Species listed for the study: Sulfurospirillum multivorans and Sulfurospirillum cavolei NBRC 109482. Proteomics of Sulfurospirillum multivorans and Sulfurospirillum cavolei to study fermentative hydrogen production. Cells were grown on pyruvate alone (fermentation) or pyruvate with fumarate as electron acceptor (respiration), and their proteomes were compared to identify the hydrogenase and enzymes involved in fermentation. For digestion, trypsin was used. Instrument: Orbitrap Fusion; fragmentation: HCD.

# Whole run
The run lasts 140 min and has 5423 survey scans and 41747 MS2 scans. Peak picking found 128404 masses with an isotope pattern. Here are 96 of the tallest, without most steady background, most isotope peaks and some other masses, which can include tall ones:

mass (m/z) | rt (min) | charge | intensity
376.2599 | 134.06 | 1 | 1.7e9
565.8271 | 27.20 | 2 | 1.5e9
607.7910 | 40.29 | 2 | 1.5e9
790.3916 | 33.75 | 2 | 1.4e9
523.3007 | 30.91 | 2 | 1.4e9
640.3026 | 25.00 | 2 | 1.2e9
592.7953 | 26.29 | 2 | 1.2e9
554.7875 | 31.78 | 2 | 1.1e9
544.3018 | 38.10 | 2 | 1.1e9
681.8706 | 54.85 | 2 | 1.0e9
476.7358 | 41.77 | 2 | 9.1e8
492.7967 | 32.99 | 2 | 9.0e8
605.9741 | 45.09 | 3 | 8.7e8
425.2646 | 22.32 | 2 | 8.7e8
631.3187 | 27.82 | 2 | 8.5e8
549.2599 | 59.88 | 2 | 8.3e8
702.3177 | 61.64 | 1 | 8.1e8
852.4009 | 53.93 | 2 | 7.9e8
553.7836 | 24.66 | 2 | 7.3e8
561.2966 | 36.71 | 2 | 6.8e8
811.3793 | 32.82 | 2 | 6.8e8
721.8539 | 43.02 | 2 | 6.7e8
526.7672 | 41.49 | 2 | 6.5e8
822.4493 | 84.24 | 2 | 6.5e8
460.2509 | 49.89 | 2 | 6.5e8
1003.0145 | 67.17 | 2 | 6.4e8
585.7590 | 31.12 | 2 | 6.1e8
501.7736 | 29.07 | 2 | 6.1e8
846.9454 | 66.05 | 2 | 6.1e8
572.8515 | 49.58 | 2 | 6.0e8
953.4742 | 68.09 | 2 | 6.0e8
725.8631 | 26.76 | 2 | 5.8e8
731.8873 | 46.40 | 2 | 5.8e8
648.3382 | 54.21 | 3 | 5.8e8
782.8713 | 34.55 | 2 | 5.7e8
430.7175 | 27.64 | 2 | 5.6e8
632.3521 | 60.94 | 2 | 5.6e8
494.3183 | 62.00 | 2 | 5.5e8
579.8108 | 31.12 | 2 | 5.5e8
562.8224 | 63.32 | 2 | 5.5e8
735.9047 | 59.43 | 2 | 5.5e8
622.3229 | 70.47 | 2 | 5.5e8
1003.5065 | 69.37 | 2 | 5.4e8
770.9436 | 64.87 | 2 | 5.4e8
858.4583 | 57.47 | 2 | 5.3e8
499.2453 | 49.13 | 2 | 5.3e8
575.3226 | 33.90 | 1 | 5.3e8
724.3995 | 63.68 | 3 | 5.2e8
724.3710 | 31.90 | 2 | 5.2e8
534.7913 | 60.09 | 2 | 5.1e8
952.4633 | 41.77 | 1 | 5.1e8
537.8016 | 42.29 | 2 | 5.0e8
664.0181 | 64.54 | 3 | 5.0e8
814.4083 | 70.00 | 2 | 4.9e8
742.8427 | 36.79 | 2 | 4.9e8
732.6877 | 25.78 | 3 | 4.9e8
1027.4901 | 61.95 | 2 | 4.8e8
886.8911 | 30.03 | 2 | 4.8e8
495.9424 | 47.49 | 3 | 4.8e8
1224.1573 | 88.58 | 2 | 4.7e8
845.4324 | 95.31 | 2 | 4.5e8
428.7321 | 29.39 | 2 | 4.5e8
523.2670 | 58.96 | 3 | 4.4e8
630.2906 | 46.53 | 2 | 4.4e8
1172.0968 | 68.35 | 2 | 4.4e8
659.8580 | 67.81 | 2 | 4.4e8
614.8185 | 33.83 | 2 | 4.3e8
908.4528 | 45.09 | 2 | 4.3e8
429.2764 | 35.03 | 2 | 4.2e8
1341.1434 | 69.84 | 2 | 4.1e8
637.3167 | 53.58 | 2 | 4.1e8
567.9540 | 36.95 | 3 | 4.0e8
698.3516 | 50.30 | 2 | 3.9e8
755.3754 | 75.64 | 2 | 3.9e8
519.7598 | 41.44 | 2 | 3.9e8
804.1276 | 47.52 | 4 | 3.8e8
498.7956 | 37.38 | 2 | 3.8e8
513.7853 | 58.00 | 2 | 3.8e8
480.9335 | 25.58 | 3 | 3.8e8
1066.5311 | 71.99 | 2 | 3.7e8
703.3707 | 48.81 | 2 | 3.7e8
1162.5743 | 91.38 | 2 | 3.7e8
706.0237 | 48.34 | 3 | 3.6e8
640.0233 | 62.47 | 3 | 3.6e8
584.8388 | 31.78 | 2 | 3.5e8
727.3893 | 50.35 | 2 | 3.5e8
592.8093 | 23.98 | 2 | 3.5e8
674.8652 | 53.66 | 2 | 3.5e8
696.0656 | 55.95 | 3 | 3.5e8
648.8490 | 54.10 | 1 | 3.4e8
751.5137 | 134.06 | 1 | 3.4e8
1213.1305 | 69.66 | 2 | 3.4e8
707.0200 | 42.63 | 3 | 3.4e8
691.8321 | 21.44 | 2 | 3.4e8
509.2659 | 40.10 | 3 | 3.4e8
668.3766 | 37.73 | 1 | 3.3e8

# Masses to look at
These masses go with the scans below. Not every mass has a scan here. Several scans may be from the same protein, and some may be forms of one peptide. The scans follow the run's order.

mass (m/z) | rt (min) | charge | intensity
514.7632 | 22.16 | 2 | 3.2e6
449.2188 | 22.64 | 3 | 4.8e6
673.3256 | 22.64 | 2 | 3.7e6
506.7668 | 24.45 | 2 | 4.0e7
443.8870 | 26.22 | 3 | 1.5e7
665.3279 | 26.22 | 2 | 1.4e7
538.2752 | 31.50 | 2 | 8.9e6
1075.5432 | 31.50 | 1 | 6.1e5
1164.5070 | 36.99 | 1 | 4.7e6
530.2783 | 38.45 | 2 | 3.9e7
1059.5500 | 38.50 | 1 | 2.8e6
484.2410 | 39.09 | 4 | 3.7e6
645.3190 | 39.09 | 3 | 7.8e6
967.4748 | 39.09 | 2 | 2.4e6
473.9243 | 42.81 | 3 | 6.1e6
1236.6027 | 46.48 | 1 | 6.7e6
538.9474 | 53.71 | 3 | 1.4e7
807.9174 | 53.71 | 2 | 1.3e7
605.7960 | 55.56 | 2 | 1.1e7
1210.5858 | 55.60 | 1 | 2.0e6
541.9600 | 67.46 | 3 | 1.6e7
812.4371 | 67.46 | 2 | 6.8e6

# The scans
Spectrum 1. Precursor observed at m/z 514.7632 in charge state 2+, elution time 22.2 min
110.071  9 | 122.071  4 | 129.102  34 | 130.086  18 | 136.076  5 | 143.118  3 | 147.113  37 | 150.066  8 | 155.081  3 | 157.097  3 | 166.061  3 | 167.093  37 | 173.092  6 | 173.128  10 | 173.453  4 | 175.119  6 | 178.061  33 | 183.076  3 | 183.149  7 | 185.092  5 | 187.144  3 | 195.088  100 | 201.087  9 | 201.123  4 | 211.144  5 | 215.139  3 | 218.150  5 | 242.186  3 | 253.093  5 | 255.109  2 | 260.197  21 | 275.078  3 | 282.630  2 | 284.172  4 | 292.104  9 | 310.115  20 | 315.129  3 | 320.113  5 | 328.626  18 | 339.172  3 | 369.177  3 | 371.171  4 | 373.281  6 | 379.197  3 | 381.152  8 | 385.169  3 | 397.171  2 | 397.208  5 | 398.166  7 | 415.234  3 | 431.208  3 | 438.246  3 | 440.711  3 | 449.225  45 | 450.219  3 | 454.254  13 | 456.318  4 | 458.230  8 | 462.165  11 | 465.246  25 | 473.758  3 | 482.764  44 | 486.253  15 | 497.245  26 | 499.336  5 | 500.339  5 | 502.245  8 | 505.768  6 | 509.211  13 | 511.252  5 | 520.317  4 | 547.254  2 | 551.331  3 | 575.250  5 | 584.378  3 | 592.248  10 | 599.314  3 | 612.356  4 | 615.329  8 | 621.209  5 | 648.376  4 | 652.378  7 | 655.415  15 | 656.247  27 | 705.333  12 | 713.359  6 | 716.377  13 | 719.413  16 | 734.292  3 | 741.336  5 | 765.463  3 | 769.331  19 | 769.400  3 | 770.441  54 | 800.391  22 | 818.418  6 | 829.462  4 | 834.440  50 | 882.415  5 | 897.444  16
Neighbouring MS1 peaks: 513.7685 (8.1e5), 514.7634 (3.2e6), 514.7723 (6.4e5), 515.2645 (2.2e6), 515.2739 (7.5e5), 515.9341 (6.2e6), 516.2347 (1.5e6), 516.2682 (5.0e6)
Fragment assignments: 147.11 is y1, 260.20 is y2, 373.28 is y3, 520.32 is y4, 648.38 is y5, 719.41 is y6, 834.44 is y7, 486.25 is y8++, 195.09 is b2, 310.12 is b3, 381.15 is b4, 509.21 is b5, 255.11 is b5++, 656.25 is b6, 328.63 is b6++, 769.33 is b7, 385.17 is b7++, 882.42 is b8, 129.10 is y1-H2O, 130.09 is y1-NH3, 242.19 is y2-H2O, 456.32 is y4-CH4SO, 584.38 is y5-CH4SO, 655.42 is y6-CH4SO, 770.44 is y7-CH4SO, 454.25 is y8-CH4SO++, 292.10 is b3-H2O, 592.25 is b6-CH4SO, 320.11 is b6-NH3++, 705.33 is b7-CH4SO, 818.42 is b8-CH4SO, 167.09 is a2, 741.34 is a7, 482.76 is parent-CH4SO++, 253.09 is HD internal, 315.13 is DAQ internal, 462.17 is DAQM[Oxidation] internal, 110.07 is imm H
Peptide matches:
1. GHDAQM[Oxidation]ILK (very strong)
Protein: Isocitrate dehydrogenase [NADP] (icd, A0AA86ANI6)

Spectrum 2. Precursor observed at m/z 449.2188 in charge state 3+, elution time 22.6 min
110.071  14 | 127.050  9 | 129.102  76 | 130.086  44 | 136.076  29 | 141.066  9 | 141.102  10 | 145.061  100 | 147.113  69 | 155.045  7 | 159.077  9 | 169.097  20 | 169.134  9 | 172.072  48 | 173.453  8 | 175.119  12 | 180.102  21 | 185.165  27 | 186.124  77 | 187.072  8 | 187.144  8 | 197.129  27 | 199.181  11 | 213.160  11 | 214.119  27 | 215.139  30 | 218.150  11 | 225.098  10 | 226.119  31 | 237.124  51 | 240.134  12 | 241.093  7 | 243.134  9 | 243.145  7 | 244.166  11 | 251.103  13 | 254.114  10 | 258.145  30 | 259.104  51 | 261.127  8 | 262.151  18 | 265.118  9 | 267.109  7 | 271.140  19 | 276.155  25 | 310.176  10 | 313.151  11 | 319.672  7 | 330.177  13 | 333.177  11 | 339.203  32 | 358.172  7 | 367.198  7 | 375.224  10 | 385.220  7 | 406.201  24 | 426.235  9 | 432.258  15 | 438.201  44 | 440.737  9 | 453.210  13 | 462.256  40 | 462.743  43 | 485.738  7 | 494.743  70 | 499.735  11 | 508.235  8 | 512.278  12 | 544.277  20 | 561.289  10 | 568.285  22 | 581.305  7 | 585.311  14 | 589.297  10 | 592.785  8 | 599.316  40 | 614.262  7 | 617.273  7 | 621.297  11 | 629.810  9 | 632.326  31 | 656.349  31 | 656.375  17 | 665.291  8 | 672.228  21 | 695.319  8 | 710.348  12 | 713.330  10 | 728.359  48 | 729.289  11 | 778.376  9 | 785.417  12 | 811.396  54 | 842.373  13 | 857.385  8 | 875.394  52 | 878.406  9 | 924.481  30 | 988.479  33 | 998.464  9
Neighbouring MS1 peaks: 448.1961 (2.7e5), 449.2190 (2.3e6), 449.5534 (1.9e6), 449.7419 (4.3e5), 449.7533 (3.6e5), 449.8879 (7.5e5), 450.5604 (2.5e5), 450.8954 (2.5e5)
Fragment assignments: 147.11 is y1, 276.16 is y2, 375.22 is y3, 462.26 is y4, 599.32 is y5, 728.36 is y6, 875.39 is y7, 438.20 is y7++, 988.48 is y8, 494.74 is y8++, 544.28 is y9++, 629.81 is y11++, 145.06 is b2, 259.10 is b3, 358.17 is b4, 129.10 is y1-H2O, 130.09 is y1-NH3, 258.15 is y2-H2O, 581.31 is y5-H2O, 710.35 is y6-H2O, 811.40 is y7-CH4SO, 857.39 is y7-H2O, 406.20 is y7-CH4SO++, 924.48 is y8-CH4SO, 462.74 is y8-CH4SO++, 485.74 is y8-H2O++, 512.28 is y9-CH4SO++, 592.79 is y10-NH3++, 621.30 is y11-NH3++, 127.05 is b2-H2O, 241.09 is b3-H2O, 330.18 is a4, 271.14 is GNV internal, 453.21 is EHSV internal, 110.07 is imm H
Peptide matches:
1. SGNVLM[Oxidation]EHSVEK (very strong)
Protein: Isocitrate dehydrogenase [NADP] (icd, A0AA86ANI6)

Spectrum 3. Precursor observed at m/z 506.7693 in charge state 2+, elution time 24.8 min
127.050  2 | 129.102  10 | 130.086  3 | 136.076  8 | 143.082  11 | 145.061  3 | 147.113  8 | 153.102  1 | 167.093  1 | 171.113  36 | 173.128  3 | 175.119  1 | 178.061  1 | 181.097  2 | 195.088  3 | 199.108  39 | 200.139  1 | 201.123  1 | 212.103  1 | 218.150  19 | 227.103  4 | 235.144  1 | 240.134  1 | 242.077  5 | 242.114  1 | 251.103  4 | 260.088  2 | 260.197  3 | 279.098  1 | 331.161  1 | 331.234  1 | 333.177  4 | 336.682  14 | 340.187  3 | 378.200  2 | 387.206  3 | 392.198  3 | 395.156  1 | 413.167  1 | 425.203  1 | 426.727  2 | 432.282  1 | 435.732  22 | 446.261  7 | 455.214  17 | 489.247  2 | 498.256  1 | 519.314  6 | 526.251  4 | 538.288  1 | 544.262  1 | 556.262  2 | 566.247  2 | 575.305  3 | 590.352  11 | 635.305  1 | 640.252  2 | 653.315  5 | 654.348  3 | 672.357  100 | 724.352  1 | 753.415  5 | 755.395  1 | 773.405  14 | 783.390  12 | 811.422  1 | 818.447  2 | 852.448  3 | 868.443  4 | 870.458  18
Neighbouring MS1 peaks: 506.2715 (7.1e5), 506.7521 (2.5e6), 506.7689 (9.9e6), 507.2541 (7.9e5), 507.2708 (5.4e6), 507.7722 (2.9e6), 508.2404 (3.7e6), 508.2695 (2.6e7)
Relative to scan 1, this peptide measures about 15.99 Da lighter. Shared peaks include that scan's b2, y1 and y2. Shifted by that mass: scan 1's b6 to 640.25, y7 to 818.45.
Fragment assignments: 147.11 is y1, 260.20 is y2, 818.45 is y7, 195.09 is b2, 640.25 is b6, 129.10 is y1-H2O, 130.09 is y1-NH3, 425.20 is b8-NH3++, 167.09 is a2, 498.26 is parent-NH3++
Peptide matches:
1. GHDAQMILK (strong)
Protein: Isocitrate dehydrogenase [NADP] (icd, A0AA86ANI6)

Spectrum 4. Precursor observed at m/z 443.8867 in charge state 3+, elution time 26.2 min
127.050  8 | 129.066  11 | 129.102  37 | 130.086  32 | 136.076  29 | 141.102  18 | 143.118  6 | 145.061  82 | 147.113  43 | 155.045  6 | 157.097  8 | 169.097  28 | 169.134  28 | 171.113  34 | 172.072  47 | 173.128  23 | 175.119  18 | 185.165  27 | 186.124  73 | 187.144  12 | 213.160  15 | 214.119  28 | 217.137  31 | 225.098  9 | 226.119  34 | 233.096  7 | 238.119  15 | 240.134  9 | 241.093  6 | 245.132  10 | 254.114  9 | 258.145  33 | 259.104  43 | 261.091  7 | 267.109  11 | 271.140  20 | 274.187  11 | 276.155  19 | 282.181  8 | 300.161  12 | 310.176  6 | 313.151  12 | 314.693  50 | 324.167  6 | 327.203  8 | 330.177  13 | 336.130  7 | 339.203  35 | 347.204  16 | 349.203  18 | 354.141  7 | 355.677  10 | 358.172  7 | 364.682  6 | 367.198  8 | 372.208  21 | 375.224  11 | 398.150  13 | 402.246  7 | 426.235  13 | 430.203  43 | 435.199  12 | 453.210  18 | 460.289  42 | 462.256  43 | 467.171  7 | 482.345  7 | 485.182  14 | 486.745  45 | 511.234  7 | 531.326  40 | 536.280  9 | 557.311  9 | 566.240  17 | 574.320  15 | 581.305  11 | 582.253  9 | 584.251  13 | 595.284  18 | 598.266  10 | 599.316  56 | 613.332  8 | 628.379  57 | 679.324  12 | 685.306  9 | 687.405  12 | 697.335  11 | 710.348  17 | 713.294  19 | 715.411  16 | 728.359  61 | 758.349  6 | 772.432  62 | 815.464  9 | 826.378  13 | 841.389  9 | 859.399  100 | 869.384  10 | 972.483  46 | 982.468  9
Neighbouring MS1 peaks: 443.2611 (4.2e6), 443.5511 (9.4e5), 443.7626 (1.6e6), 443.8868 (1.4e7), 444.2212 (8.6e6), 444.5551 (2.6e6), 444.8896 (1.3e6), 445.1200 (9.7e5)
Compared with scan 2, the neutral mass is about 16.00 Da lighter. The peaks in common include scan 2's b3, b4, y1, y2, y3, y4, y5 and y6. Shifted by that mass, divided by the ion's charge: that scan's y7 to 859.40, y7++ to 430.20, y8 to 972.48, y8++ to 486.75, y9++ to 536.28.
Fragment assignments: 147.11 is y1, 276.16 is y2, 375.22 is y3, 462.26 is y4, 599.32 is y5, 300.16 is y5++, 728.36 is y6, 364.68 is y6++, 859.40 is y7, 430.20 is y7++, 972.48 is y8, 486.75 is y8++, 536.28 is y9++, 145.06 is b2, 259.10 is b3, 358.17 is b4, 129.10 is y1-H2O, 130.09 is y1-NH3, 258.15 is y2-H2O, 581.31 is y5-H2O, 710.35 is y6-H2O, 355.68 is y6-H2O++, 841.39 is y7-H2O, 127.05 is b2-H2O, 241.09 is b3-H2O, 330.18 is a4, 271.14 is GNV internal, 324.17 is HSV internal, 327.20 is NVL internal, 336.13 is EHS-H2O internal, 354.14 is EHS internal, 398.15 is MEH internal, 453.21 is EHSV internal, 485.18 is MEHS internal, 511.23 is LMEH internal
Peptide matches:
1. SGNVLMEHSVEK (very strong)
Protein: Isocitrate dehydrogenase [NADP] (icd, A0AA86ANI6)
Likely also present: IGSPALTAR [z=2] - 171.11 is b2, 175.12 is y1, 347.20 is y3, 426.24 is b5, 460.29 is y4, 531.33 is y5, 628.38 is y6, 715.41 is y7, 772.43 is y8

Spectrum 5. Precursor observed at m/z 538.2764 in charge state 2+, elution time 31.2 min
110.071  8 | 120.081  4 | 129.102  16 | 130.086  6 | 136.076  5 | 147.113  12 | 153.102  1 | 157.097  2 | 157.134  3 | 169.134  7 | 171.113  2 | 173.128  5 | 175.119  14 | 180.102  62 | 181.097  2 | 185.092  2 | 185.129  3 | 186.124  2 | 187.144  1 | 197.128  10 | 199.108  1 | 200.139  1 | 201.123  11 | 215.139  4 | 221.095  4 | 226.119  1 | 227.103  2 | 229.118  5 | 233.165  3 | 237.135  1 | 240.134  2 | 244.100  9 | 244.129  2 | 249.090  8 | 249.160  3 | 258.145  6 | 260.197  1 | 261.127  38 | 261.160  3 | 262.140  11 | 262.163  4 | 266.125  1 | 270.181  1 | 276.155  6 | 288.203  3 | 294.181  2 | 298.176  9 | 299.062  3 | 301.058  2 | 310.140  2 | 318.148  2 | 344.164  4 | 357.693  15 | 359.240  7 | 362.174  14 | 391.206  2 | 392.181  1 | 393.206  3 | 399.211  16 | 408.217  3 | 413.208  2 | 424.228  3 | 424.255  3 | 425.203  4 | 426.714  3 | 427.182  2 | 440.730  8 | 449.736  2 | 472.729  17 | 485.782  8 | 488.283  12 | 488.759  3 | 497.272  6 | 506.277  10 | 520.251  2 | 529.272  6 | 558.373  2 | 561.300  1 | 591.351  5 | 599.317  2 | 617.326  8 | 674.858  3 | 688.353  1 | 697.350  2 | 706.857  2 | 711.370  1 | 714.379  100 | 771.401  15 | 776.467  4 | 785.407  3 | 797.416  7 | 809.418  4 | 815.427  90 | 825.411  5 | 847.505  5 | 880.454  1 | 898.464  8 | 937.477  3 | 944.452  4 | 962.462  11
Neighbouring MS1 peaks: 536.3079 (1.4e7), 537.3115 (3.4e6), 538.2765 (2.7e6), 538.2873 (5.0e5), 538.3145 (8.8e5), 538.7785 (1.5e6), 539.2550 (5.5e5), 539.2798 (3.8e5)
Fragment assignments: 175.12 is y1, 288.20 is y2, 359.24 is y3, 488.28 is y4, 617.33 is y5, 714.38 is y6, 357.69 is y6++, 815.43 is y7, 408.22 is y7++, 962.46 is y8, 261.13 is b2, 362.17 is b3, 599.32 is y5-H2O, 697.35 is y6-NH3, 797.42 is y7-H2O, 399.21 is y7-H2O++, 898.46 is y8-CH4SO, 944.45 is y8-H2O, 472.73 is y8-H2O++, 197.13 is b2-CH4SO, 298.18 is b3-CH4SO, 344.16 is b3-H2O, 506.28 is parent-CH4SO++, 529.27 is parent-H2O++, 157.13 is AI-CO internal, 171.11 is TP-CO internal, 181.10 is TP-H2O internal, 185.13 is AI internal, 199.11 is TP internal, 221.10 is M[Oxidation]T-CO internal, 227.10 is PE internal, 249.09 is M[Oxidation]T internal, 427.18 is PEEA internal
Peptide matches:
1. IM[Oxidation]TPEEAIR (very strong)
Protein: Isocitrate dehydrogenase [NADP] (icd, A0AA86ANI6)

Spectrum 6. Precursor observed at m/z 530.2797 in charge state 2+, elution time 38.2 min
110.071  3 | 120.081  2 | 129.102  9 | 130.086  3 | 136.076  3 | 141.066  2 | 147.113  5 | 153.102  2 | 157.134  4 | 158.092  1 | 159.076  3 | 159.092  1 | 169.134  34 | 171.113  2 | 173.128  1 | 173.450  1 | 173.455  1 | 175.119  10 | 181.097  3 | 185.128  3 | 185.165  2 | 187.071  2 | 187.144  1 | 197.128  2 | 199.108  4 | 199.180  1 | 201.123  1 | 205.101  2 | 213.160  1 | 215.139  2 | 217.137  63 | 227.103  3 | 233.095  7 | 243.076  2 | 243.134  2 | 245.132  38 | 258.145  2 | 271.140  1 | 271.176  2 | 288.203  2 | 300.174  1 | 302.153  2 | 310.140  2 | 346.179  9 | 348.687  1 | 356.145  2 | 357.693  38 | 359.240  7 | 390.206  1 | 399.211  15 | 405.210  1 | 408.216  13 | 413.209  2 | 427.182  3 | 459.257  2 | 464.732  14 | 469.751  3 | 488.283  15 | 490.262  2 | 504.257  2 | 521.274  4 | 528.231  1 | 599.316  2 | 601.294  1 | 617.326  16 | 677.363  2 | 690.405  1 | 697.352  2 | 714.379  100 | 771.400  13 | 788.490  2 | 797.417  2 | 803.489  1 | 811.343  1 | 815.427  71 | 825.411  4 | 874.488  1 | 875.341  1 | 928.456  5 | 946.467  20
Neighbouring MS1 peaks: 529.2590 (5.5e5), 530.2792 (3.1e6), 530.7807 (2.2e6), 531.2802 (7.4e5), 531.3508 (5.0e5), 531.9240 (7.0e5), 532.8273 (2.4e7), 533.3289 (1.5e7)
Compared with scan 5, this peptide measures about 15.99 Da lighter. The peaks in common include that scan's y2, y3, y4, y5, y6, y6++, y7 and y7++. Shifted by that mass: that scan's b2 to 245.13, b3 to 346.18, y8 to 946.47.
Fragment assignments: 175.12 is y1, 288.20 is y2, 359.24 is y3, 488.28 is y4, 617.33 is y5, 714.38 is y6, 357.69 is y6++, 815.43 is y7, 408.22 is y7++, 946.47 is y8, 245.13 is b2, 346.18 is b3, 158.09 is y1-NH3, 271.18 is y2-NH3, 599.32 is y5-H2O, 697.35 is y6-NH3, 348.69 is y6-H2O++, 797.42 is y7-H2O, 399.21 is y7-H2O++, 928.46 is y8-H2O, 464.73 is y8-H2O++, 217.14 is a2, 521.27 is parent-H2O++, 157.13 is AI-CO internal, 171.11 is TP-CO internal, 181.10 is TP-H2O internal, 185.13 is AI internal, 199.11 is TP internal, 205.10 is MT-CO internal, 227.10 is PE internal, 233.10 is MT internal, 356.15 is PEE internal, 427.18 is PEEA internal
Peptide matches:
1. IMTPEEAIR (very strong)
Protein: Isocitrate dehydrogenase [NADP] (icd, A0AA86ANI6)

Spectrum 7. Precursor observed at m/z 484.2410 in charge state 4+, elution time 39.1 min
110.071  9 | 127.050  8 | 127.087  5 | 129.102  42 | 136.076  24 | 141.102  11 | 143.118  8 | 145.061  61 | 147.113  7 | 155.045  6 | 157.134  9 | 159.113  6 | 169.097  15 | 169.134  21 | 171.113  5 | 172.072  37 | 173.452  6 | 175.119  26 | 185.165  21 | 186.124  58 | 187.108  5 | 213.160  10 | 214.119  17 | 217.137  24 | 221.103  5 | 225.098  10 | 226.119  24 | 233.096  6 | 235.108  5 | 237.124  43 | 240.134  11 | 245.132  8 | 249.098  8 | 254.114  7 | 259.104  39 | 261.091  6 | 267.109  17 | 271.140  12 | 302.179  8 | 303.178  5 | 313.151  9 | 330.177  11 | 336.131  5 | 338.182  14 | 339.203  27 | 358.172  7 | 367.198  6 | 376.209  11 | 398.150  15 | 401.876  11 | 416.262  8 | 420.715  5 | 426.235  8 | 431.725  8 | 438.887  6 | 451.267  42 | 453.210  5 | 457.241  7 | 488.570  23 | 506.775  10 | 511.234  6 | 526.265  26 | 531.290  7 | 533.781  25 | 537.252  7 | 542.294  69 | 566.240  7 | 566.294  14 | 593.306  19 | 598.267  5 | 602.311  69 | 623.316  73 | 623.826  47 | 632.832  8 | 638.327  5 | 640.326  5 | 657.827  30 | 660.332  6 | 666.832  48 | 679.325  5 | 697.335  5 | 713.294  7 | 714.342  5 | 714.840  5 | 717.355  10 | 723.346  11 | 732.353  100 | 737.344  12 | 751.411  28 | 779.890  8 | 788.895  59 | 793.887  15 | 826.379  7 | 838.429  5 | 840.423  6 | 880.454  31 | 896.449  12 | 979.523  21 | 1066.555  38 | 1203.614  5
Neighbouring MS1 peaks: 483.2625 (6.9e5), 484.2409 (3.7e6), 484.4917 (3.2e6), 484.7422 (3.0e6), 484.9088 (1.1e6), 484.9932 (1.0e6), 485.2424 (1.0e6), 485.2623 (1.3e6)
Compared with scan 4, this peptide measures about 604.30 Da heavier. The peaks in common include that scan's b2, b3 and b4. Moved by the same mass: scan 4's y1 to 751.41 (y6 here), y2 to 880.45 (y7 here), y3 to 979.52 (y8 here), y4 to 1066.56 (y9 here), y5 to 1203.61 (y10 here).
Fragment assignments: 175.12 is y1, 338.18 is y2, 451.27 is y3, 566.29 is y4, 623.32 is y5, 751.41 is y6, 376.21 is y6++, 880.45 is y7, 979.52 is y8, 1066.56 is y9, 533.78 is y9++, 1203.61 is y10, 602.31 is y10++, 401.88 is y10+++, 666.83 is y11++, 732.35 is y12++, 488.57 is y12+++, 788.90 is y13++, 526.27 is y13+++, 838.43 is y14++, 145.06 is b2, 259.10 is b3, 358.17 is b4, 431.73 is y7-H2O++, 593.31 is y10-H2O++, 657.83 is y11-H2O++, 723.35 is y12-H2O++, 779.89 is y13-H2O++, 127.05 is b2-H2O, 330.18 is a4, 159.11 is SV-CO internal, 169.10 is SV-H2O internal, 172.07 is GN internal, 185.17 is VL-CO internal, 186.12 is KG internal, 187.11 is SV internal, 213.16 is VL internal, 214.12 is NV internal, 217.14 is LM-CO internal, 225.10 is HS internal, 233.10 is ME-CO internal, 245.13 is LM internal, 249.10 is EH-H2O internal, 261.09 is ME internal, 267.11 is EH internal, 271.14 is GNV internal, 398.15 is MEH internal, 453.21 is EHSV internal, 511.23 is LMEH internal, 110.07 is imm H, 136.08 is imm Y
Peptide matches:
1. SGNVLMEHSVEKGDIYR (very strong)
Protein: Isocitrate dehydrogenase [NADP] (icd, A0AA86ANI6)

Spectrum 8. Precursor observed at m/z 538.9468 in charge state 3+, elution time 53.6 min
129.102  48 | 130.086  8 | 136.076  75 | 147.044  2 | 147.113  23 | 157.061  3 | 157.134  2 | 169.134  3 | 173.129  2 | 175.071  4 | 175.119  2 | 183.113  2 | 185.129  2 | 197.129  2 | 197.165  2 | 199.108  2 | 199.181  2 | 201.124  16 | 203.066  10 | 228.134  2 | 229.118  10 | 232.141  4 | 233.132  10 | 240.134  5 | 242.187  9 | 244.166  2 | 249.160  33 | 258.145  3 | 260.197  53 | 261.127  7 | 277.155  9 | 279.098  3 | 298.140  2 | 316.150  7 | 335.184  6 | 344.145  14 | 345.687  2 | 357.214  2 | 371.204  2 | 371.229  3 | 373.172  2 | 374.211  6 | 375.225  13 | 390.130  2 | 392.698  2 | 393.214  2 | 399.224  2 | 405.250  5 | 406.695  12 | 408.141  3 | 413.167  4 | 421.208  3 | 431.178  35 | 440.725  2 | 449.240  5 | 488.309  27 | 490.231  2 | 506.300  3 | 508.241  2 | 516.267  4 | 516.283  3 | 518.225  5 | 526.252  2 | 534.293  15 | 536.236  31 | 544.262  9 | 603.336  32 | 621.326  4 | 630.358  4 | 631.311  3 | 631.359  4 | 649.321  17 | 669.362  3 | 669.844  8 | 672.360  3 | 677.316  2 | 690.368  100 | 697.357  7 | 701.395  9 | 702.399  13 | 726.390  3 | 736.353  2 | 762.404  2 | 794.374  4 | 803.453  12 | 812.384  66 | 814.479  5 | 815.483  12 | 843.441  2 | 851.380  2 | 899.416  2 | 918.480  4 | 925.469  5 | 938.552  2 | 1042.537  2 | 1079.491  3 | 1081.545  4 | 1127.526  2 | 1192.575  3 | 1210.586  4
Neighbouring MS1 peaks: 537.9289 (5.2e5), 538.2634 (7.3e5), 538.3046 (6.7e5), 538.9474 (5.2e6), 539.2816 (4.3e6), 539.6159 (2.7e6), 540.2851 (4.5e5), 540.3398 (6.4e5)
Fragment assignments: 147.11 is y1, 260.20 is y2, 375.23 is y3, 488.31 is y4, 603.34 is y5, 690.37 is y6, 345.69 is y6++, 803.45 is y7, 918.48 is y8, 1081.55 is y9, 1210.59 is y10, 669.84 is y11++, 726.39 is y12++, 277.16 is b2, 405.25 is b3, 534.29 is b4, 697.36 is b5, 812.38 is b6, 406.70 is b6++, 925.47 is b7, 1127.53 is b9, 129.10 is y1-H2O, 130.09 is y1-NH3, 242.19 is y2-H2O, 357.21 is y3-H2O, 672.36 is y6-H2O, 1192.58 is y10-H2O, 516.28 is b4-H2O, 794.37 is b6-H2O, 249.16 is a2, 506.30 is a4, 669.36 is a5, 173.13 is IS-CO internal, 175.07 is SD-CO internal, 183.11 is IS-H2O internal, 201.12 is IS internal, 203.07 is SD internal, 229.12 is DI internal, 240.13 is KE-H2O internal, 258.15 is KE internal, 279.10 is YD internal, 298.14 is DIS-H2O internal, 316.15 is DIS internal, 344.15 is DLD internal, 371.23 is LKE internal, 390.13 is EYD-H2O internal, 408.14 is EYD internal, 421.21 is KEY internal, 431.18 is DISD internal, 536.24 is KEYD internal, 136.08 is imm Y
Peptide matches:
1. YLKEYDISDLDIK (very strong)
Protein: Isocitrate dehydrogenase [NADP] (icd, A0AA86ANI6)

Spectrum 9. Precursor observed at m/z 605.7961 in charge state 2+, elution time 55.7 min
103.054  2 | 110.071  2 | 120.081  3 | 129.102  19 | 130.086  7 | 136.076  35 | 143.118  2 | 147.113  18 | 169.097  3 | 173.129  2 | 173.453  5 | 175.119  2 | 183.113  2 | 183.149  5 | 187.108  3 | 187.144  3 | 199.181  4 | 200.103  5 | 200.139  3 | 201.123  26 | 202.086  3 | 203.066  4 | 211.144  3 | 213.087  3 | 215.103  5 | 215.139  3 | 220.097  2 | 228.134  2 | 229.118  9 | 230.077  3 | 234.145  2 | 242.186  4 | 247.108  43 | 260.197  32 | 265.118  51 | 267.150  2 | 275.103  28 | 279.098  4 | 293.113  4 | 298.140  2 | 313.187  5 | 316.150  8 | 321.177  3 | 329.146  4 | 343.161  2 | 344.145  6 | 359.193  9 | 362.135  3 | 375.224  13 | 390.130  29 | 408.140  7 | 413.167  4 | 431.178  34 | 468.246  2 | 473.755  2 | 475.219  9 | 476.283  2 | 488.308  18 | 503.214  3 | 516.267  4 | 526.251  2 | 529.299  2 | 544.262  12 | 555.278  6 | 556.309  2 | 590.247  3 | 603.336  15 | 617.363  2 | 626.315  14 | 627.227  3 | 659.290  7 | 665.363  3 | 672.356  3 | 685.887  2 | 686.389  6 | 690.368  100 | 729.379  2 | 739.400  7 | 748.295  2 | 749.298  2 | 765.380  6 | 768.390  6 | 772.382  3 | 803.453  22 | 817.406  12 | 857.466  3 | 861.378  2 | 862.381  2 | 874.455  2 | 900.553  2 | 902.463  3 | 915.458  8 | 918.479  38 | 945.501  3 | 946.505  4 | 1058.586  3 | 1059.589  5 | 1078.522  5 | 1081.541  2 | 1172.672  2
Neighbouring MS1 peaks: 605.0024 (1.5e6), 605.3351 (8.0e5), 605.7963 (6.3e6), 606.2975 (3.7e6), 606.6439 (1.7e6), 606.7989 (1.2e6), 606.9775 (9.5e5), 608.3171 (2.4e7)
Against scan 8, the neutral mass is about 404.24 Da lighter. Shared peaks include scan 8's y2, y3, y4, y5, y6, y7, y8 and y9. Moved by the same mass: that scan's b5 to 293.11 (b2 here), b6 to 408.14 (b3 here).
Fragment assignments: 147.11 is y1, 260.20 is y2, 375.22 is y3, 488.31 is y4, 603.34 is y5, 690.37 is y6, 803.45 is y7, 918.48 is y8, 1081.54 is y9, 293.11 is b2, 408.14 is b3, 129.10 is y1-H2O, 130.09 is y1-NH3, 242.19 is y2-H2O, 672.36 is y6-H2O, 275.10 is b2-H2O, 390.13 is b3-H2O, 503.21 is b4-H2O, 590.25 is b5-H2O, 265.12 is a2, 173.13 is IS-CO internal, 183.11 is IS-H2O internal, 201.12 is IS internal, 203.07 is SD internal, 229.12 is DI internal, 279.10 is YD internal, 298.14 is DIS-H2O internal, 316.15 is DIS internal, 344.15 is DLD internal, 431.18 is DISD internal, 136.08 is imm Y
Peptide matches:
1. EYDISDLDIK (very strong)
Protein: Isocitrate dehydrogenase [NADP] (icd, A0AA86ANI6)
Likely also present: VDNIAQIIKPEDLTSR [z=3] - 175.12 is y1, 215.10 is b2, 329.15 is b3, 476.28 is y4, 817.41 is y7, 945.50 is y8, 1058.59 is y9

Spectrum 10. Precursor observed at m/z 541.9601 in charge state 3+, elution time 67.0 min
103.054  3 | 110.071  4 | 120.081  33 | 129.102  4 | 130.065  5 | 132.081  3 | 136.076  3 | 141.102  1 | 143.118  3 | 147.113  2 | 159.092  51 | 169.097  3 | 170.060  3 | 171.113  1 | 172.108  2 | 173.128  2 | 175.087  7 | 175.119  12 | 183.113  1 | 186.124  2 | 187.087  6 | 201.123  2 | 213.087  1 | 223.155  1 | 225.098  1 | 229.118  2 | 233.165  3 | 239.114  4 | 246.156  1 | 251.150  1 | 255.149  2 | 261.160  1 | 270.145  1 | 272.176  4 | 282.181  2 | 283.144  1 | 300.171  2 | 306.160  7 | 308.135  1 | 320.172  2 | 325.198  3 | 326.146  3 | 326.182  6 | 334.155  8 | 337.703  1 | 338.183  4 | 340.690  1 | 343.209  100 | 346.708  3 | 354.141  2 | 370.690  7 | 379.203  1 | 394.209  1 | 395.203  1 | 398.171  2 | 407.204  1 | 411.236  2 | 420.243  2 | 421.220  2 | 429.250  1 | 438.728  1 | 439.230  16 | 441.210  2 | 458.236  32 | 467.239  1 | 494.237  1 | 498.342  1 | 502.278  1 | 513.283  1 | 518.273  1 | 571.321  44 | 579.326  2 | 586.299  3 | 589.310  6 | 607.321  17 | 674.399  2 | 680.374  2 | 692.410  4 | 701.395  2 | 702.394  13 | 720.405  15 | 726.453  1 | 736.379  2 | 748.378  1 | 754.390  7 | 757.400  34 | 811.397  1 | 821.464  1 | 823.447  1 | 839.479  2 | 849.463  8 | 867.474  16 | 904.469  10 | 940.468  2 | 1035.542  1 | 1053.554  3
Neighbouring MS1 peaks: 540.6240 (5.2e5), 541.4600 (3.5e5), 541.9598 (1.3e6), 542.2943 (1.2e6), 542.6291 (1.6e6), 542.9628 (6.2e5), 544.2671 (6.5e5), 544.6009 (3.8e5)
Fragment assignments: 175.12 is y1, 246.16 is y2, 343.21 is y3, 172.11 is y3++, 458.24 is y4, 571.32 is y5, 757.40 is y6, 379.20 is y6++, 904.47 is y7, 201.12 is b2, 338.18 is b3, 439.23 is b4, 607.32 is b6, 720.41 is b7, 867.47 is b8, 1053.55 is b9, 325.20 is y3-H2O, 326.18 is y3-NH3, 441.21 is y4-NH3, 370.69 is y6-NH3++, 183.11 is b2-H2O, 320.17 is b3-H2O, 421.22 is b4-H2O, 518.27 is b5-H2O, 589.31 is b6-H2O, 702.39 is b7-H2O, 849.46 is b8-H2O, 1035.54 is b9-H2O, 173.13 is a2, 411.24 is a4, 579.33 is a6, 692.41 is a7, 839.48 is a8, 141.10 is PA-CO internal, 169.10 is PA internal, 213.09 is DP internal, 225.10 is SH internal, 229.12 is LD internal, 233.17 is IF-CO internal, 239.11 is HT internal, 261.16 is IF internal, 270.15 is TPA internal, 272.18 is WL-CO internal, 282.18 is PAI internal, 300.17 is WL internal, 306.16 is FW-CO internal, 308.14 is SHT-H2O internal, 326.15 is SHT internal, 334.16 is FW internal, 407.20 is HTPA internal, 429.25 is PAIF internal, 110.07 is imm H, 120.08 is imm F, 159.09 is imm W
Peptide matches:
1. LSHTPAIFWLDPAR (very strong)
Protein: Isocitrate dehydrogenase [NADP] (icd, A0AA86ANI6)

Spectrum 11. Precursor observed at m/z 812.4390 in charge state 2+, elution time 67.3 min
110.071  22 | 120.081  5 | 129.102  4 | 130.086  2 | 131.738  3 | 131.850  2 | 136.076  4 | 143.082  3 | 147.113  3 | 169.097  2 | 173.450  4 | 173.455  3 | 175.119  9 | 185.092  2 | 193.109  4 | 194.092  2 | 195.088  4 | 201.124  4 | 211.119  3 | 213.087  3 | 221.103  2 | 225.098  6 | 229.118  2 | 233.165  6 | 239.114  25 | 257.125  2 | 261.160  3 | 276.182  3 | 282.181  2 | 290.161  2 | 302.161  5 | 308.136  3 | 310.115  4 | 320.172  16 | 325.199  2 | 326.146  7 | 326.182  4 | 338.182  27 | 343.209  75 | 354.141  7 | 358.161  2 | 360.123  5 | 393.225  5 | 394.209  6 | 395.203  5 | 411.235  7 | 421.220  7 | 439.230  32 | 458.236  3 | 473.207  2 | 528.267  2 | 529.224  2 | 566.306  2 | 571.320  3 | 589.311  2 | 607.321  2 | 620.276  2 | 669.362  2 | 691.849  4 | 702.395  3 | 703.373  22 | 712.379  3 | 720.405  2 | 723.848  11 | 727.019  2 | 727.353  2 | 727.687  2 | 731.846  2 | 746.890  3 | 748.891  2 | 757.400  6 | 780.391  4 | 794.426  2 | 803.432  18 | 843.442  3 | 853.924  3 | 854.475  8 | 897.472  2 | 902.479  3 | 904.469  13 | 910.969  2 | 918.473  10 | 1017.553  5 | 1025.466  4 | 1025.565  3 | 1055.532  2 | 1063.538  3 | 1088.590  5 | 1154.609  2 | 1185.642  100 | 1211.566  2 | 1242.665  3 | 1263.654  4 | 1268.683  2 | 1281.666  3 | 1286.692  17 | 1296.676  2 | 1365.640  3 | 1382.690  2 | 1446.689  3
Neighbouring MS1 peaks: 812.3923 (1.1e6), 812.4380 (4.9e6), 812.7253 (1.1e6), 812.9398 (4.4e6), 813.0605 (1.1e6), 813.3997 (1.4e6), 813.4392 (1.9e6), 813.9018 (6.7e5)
The same neutral mass as scan 10, at another charge and at about the same time. Shared peaks include scan 10's b6, b7, y1, y3, y4, y5, y6 and y7.
Fragment assignments: 175.12 is y1, 343.21 is y3, 458.24 is y4, 571.32 is y5, 757.40 is y6, 904.47 is y7, 1017.55 is y8, 1088.59 is y9, 1185.64 is y10, 1286.69 is y11, 712.38 is y12++, 201.12 is b2, 338.18 is b3, 439.23 is b4, 607.32 is b6, 720.41 is b7, 1281.67 is b11, 325.20 is y3-H2O, 326.18 is y3-NH3, 1268.68 is y11-H2O, 703.37 is y12-H2O++, 746.89 is y13-H2O++, 320.17 is b3-H2O, 421.22 is b4-H2O, 589.31 is b6-H2O, 702.40 is b7-H2O, 1263.65 is b11-H2O, 411.24 is a4, 803.43 is parent-H2O++, 169.10 is PA internal, 185.09 is DP-CO internal, 211.12 is HT-CO internal, 213.09 is DP internal, 221.10 is HT-H2O internal, 225.10 is SH internal, 229.12 is LD internal, 233.17 is IF-CO internal, 239.11 is HT internal, 261.16 is IF internal, 282.18 is PAI internal, 308.14 is SHT-H2O internal, 326.15 is SHT internal, 110.07 is imm H, 120.08 is imm F
Peptide matches:
1. LSHTPAIFWLDPAR (very strong)
Protein: Isocitrate dehydrogenase [NADP] (icd, A0AA86ANI6)

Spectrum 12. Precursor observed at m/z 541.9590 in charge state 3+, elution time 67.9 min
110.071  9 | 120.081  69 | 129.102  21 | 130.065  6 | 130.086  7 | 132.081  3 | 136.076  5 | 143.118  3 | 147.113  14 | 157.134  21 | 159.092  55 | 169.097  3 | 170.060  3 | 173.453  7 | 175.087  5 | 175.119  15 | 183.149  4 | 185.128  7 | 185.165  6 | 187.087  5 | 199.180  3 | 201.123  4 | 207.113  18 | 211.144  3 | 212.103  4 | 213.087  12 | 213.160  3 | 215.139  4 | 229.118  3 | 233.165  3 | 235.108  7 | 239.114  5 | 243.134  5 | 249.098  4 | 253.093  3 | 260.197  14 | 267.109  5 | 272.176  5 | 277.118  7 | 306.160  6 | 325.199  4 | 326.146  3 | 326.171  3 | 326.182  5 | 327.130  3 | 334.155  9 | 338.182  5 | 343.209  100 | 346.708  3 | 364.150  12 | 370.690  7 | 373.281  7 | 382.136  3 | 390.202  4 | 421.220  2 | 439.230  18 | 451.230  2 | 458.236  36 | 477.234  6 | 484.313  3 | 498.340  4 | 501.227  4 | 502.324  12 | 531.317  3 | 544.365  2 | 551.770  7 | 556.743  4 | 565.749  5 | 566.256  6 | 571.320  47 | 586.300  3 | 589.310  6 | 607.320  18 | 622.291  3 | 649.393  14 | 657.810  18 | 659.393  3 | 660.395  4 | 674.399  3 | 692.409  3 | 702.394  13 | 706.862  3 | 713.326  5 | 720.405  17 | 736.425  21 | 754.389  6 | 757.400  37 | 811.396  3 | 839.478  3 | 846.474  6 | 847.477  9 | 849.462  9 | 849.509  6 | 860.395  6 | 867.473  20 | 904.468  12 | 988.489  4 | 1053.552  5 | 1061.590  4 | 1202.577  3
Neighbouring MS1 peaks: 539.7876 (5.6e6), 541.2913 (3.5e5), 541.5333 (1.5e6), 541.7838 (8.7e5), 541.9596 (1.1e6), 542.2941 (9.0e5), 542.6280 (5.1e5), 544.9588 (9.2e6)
The same precursor as scan 10. The peaks in common include scan 10's b8, b9, y1, y3, y4, y5, y6 and y7.
Fragment assignments: 175.12 is y1, 343.21 is y3, 458.24 is y4, 571.32 is y5, 757.40 is y6, 904.47 is y7, 201.12 is b2, 338.18 is b3, 439.23 is b4, 607.32 is b6, 720.41 is b7, 867.47 is b8, 1053.55 is b9, 325.20 is y3-H2O, 326.18 is y3-NH3, 370.69 is y6-NH3++, 421.22 is b4-H2O, 589.31 is b6-H2O, 702.39 is b7-H2O, 849.46 is b8-H2O, 692.41 is a7, 839.48 is a8, 157.13 is AI-CO internal, 169.10 is PA internal, 185.13 is AI internal, 213.09 is DP internal, 229.12 is LD internal, 239.11 is HT internal, 306.16 is FW-CO internal, 326.15 is SHT internal, 326.17 is LDP internal, 334.16 is FW internal, 110.07 is imm H, 120.08 is imm F, 159.09 is imm W
Peptide matches:
1. LSHTPAIFWLDPAR (very strong)
Protein: Isocitrate dehydrogenase [NADP] (icd, A0AA86ANI6)

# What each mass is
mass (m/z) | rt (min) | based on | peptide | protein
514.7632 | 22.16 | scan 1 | GHDAQM[Oxidation]ILK | icd
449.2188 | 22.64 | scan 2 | SGNVLM[Oxidation]EHSVEK | icd
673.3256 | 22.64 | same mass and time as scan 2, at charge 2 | SGNVLM[Oxidation]EHSVEK | icd
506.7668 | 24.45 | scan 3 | GHDAQMILK | icd
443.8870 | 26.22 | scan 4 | SGNVLMEHSVEK | icd
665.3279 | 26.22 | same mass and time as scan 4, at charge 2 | SGNVLMEHSVEK | icd
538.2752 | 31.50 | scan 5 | IM[Oxidation]TPEEAIR | icd
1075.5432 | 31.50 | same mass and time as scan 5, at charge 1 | IM[Oxidation]TPEEAIR | icd
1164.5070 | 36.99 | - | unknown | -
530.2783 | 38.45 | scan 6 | IMTPEEAIR | icd
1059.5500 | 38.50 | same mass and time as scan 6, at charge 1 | IMTPEEAIR | icd
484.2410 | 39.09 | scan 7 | SGNVLMEHSVEKGDIYR | icd
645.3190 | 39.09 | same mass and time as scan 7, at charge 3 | SGNVLMEHSVEKGDIYR | icd
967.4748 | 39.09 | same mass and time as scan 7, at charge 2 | SGNVLMEHSVEKGDIYR | icd
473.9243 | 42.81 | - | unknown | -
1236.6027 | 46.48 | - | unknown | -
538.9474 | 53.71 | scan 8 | YLKEYDISDLDIK | icd
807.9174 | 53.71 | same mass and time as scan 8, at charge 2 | YLKEYDISDLDIK | icd
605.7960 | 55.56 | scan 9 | EYDISDLDIK | icd
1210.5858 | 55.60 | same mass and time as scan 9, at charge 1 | EYDISDLDIK | icd
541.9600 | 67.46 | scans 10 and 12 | LSHTPAIFWLDPAR | icd
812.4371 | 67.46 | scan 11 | LSHTPAIFWLDPAR | icd

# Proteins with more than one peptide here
- Scans 1, 2, 3, 4, 5, 6, 7, 8, 9, 10, 11 and 12: 7 peptides of Isocitrate dehydrogenase [NADP] (icd, A0AA86ANI6). These scans cover residues 444-460, 482-504 and 508-529 of its 745 residues.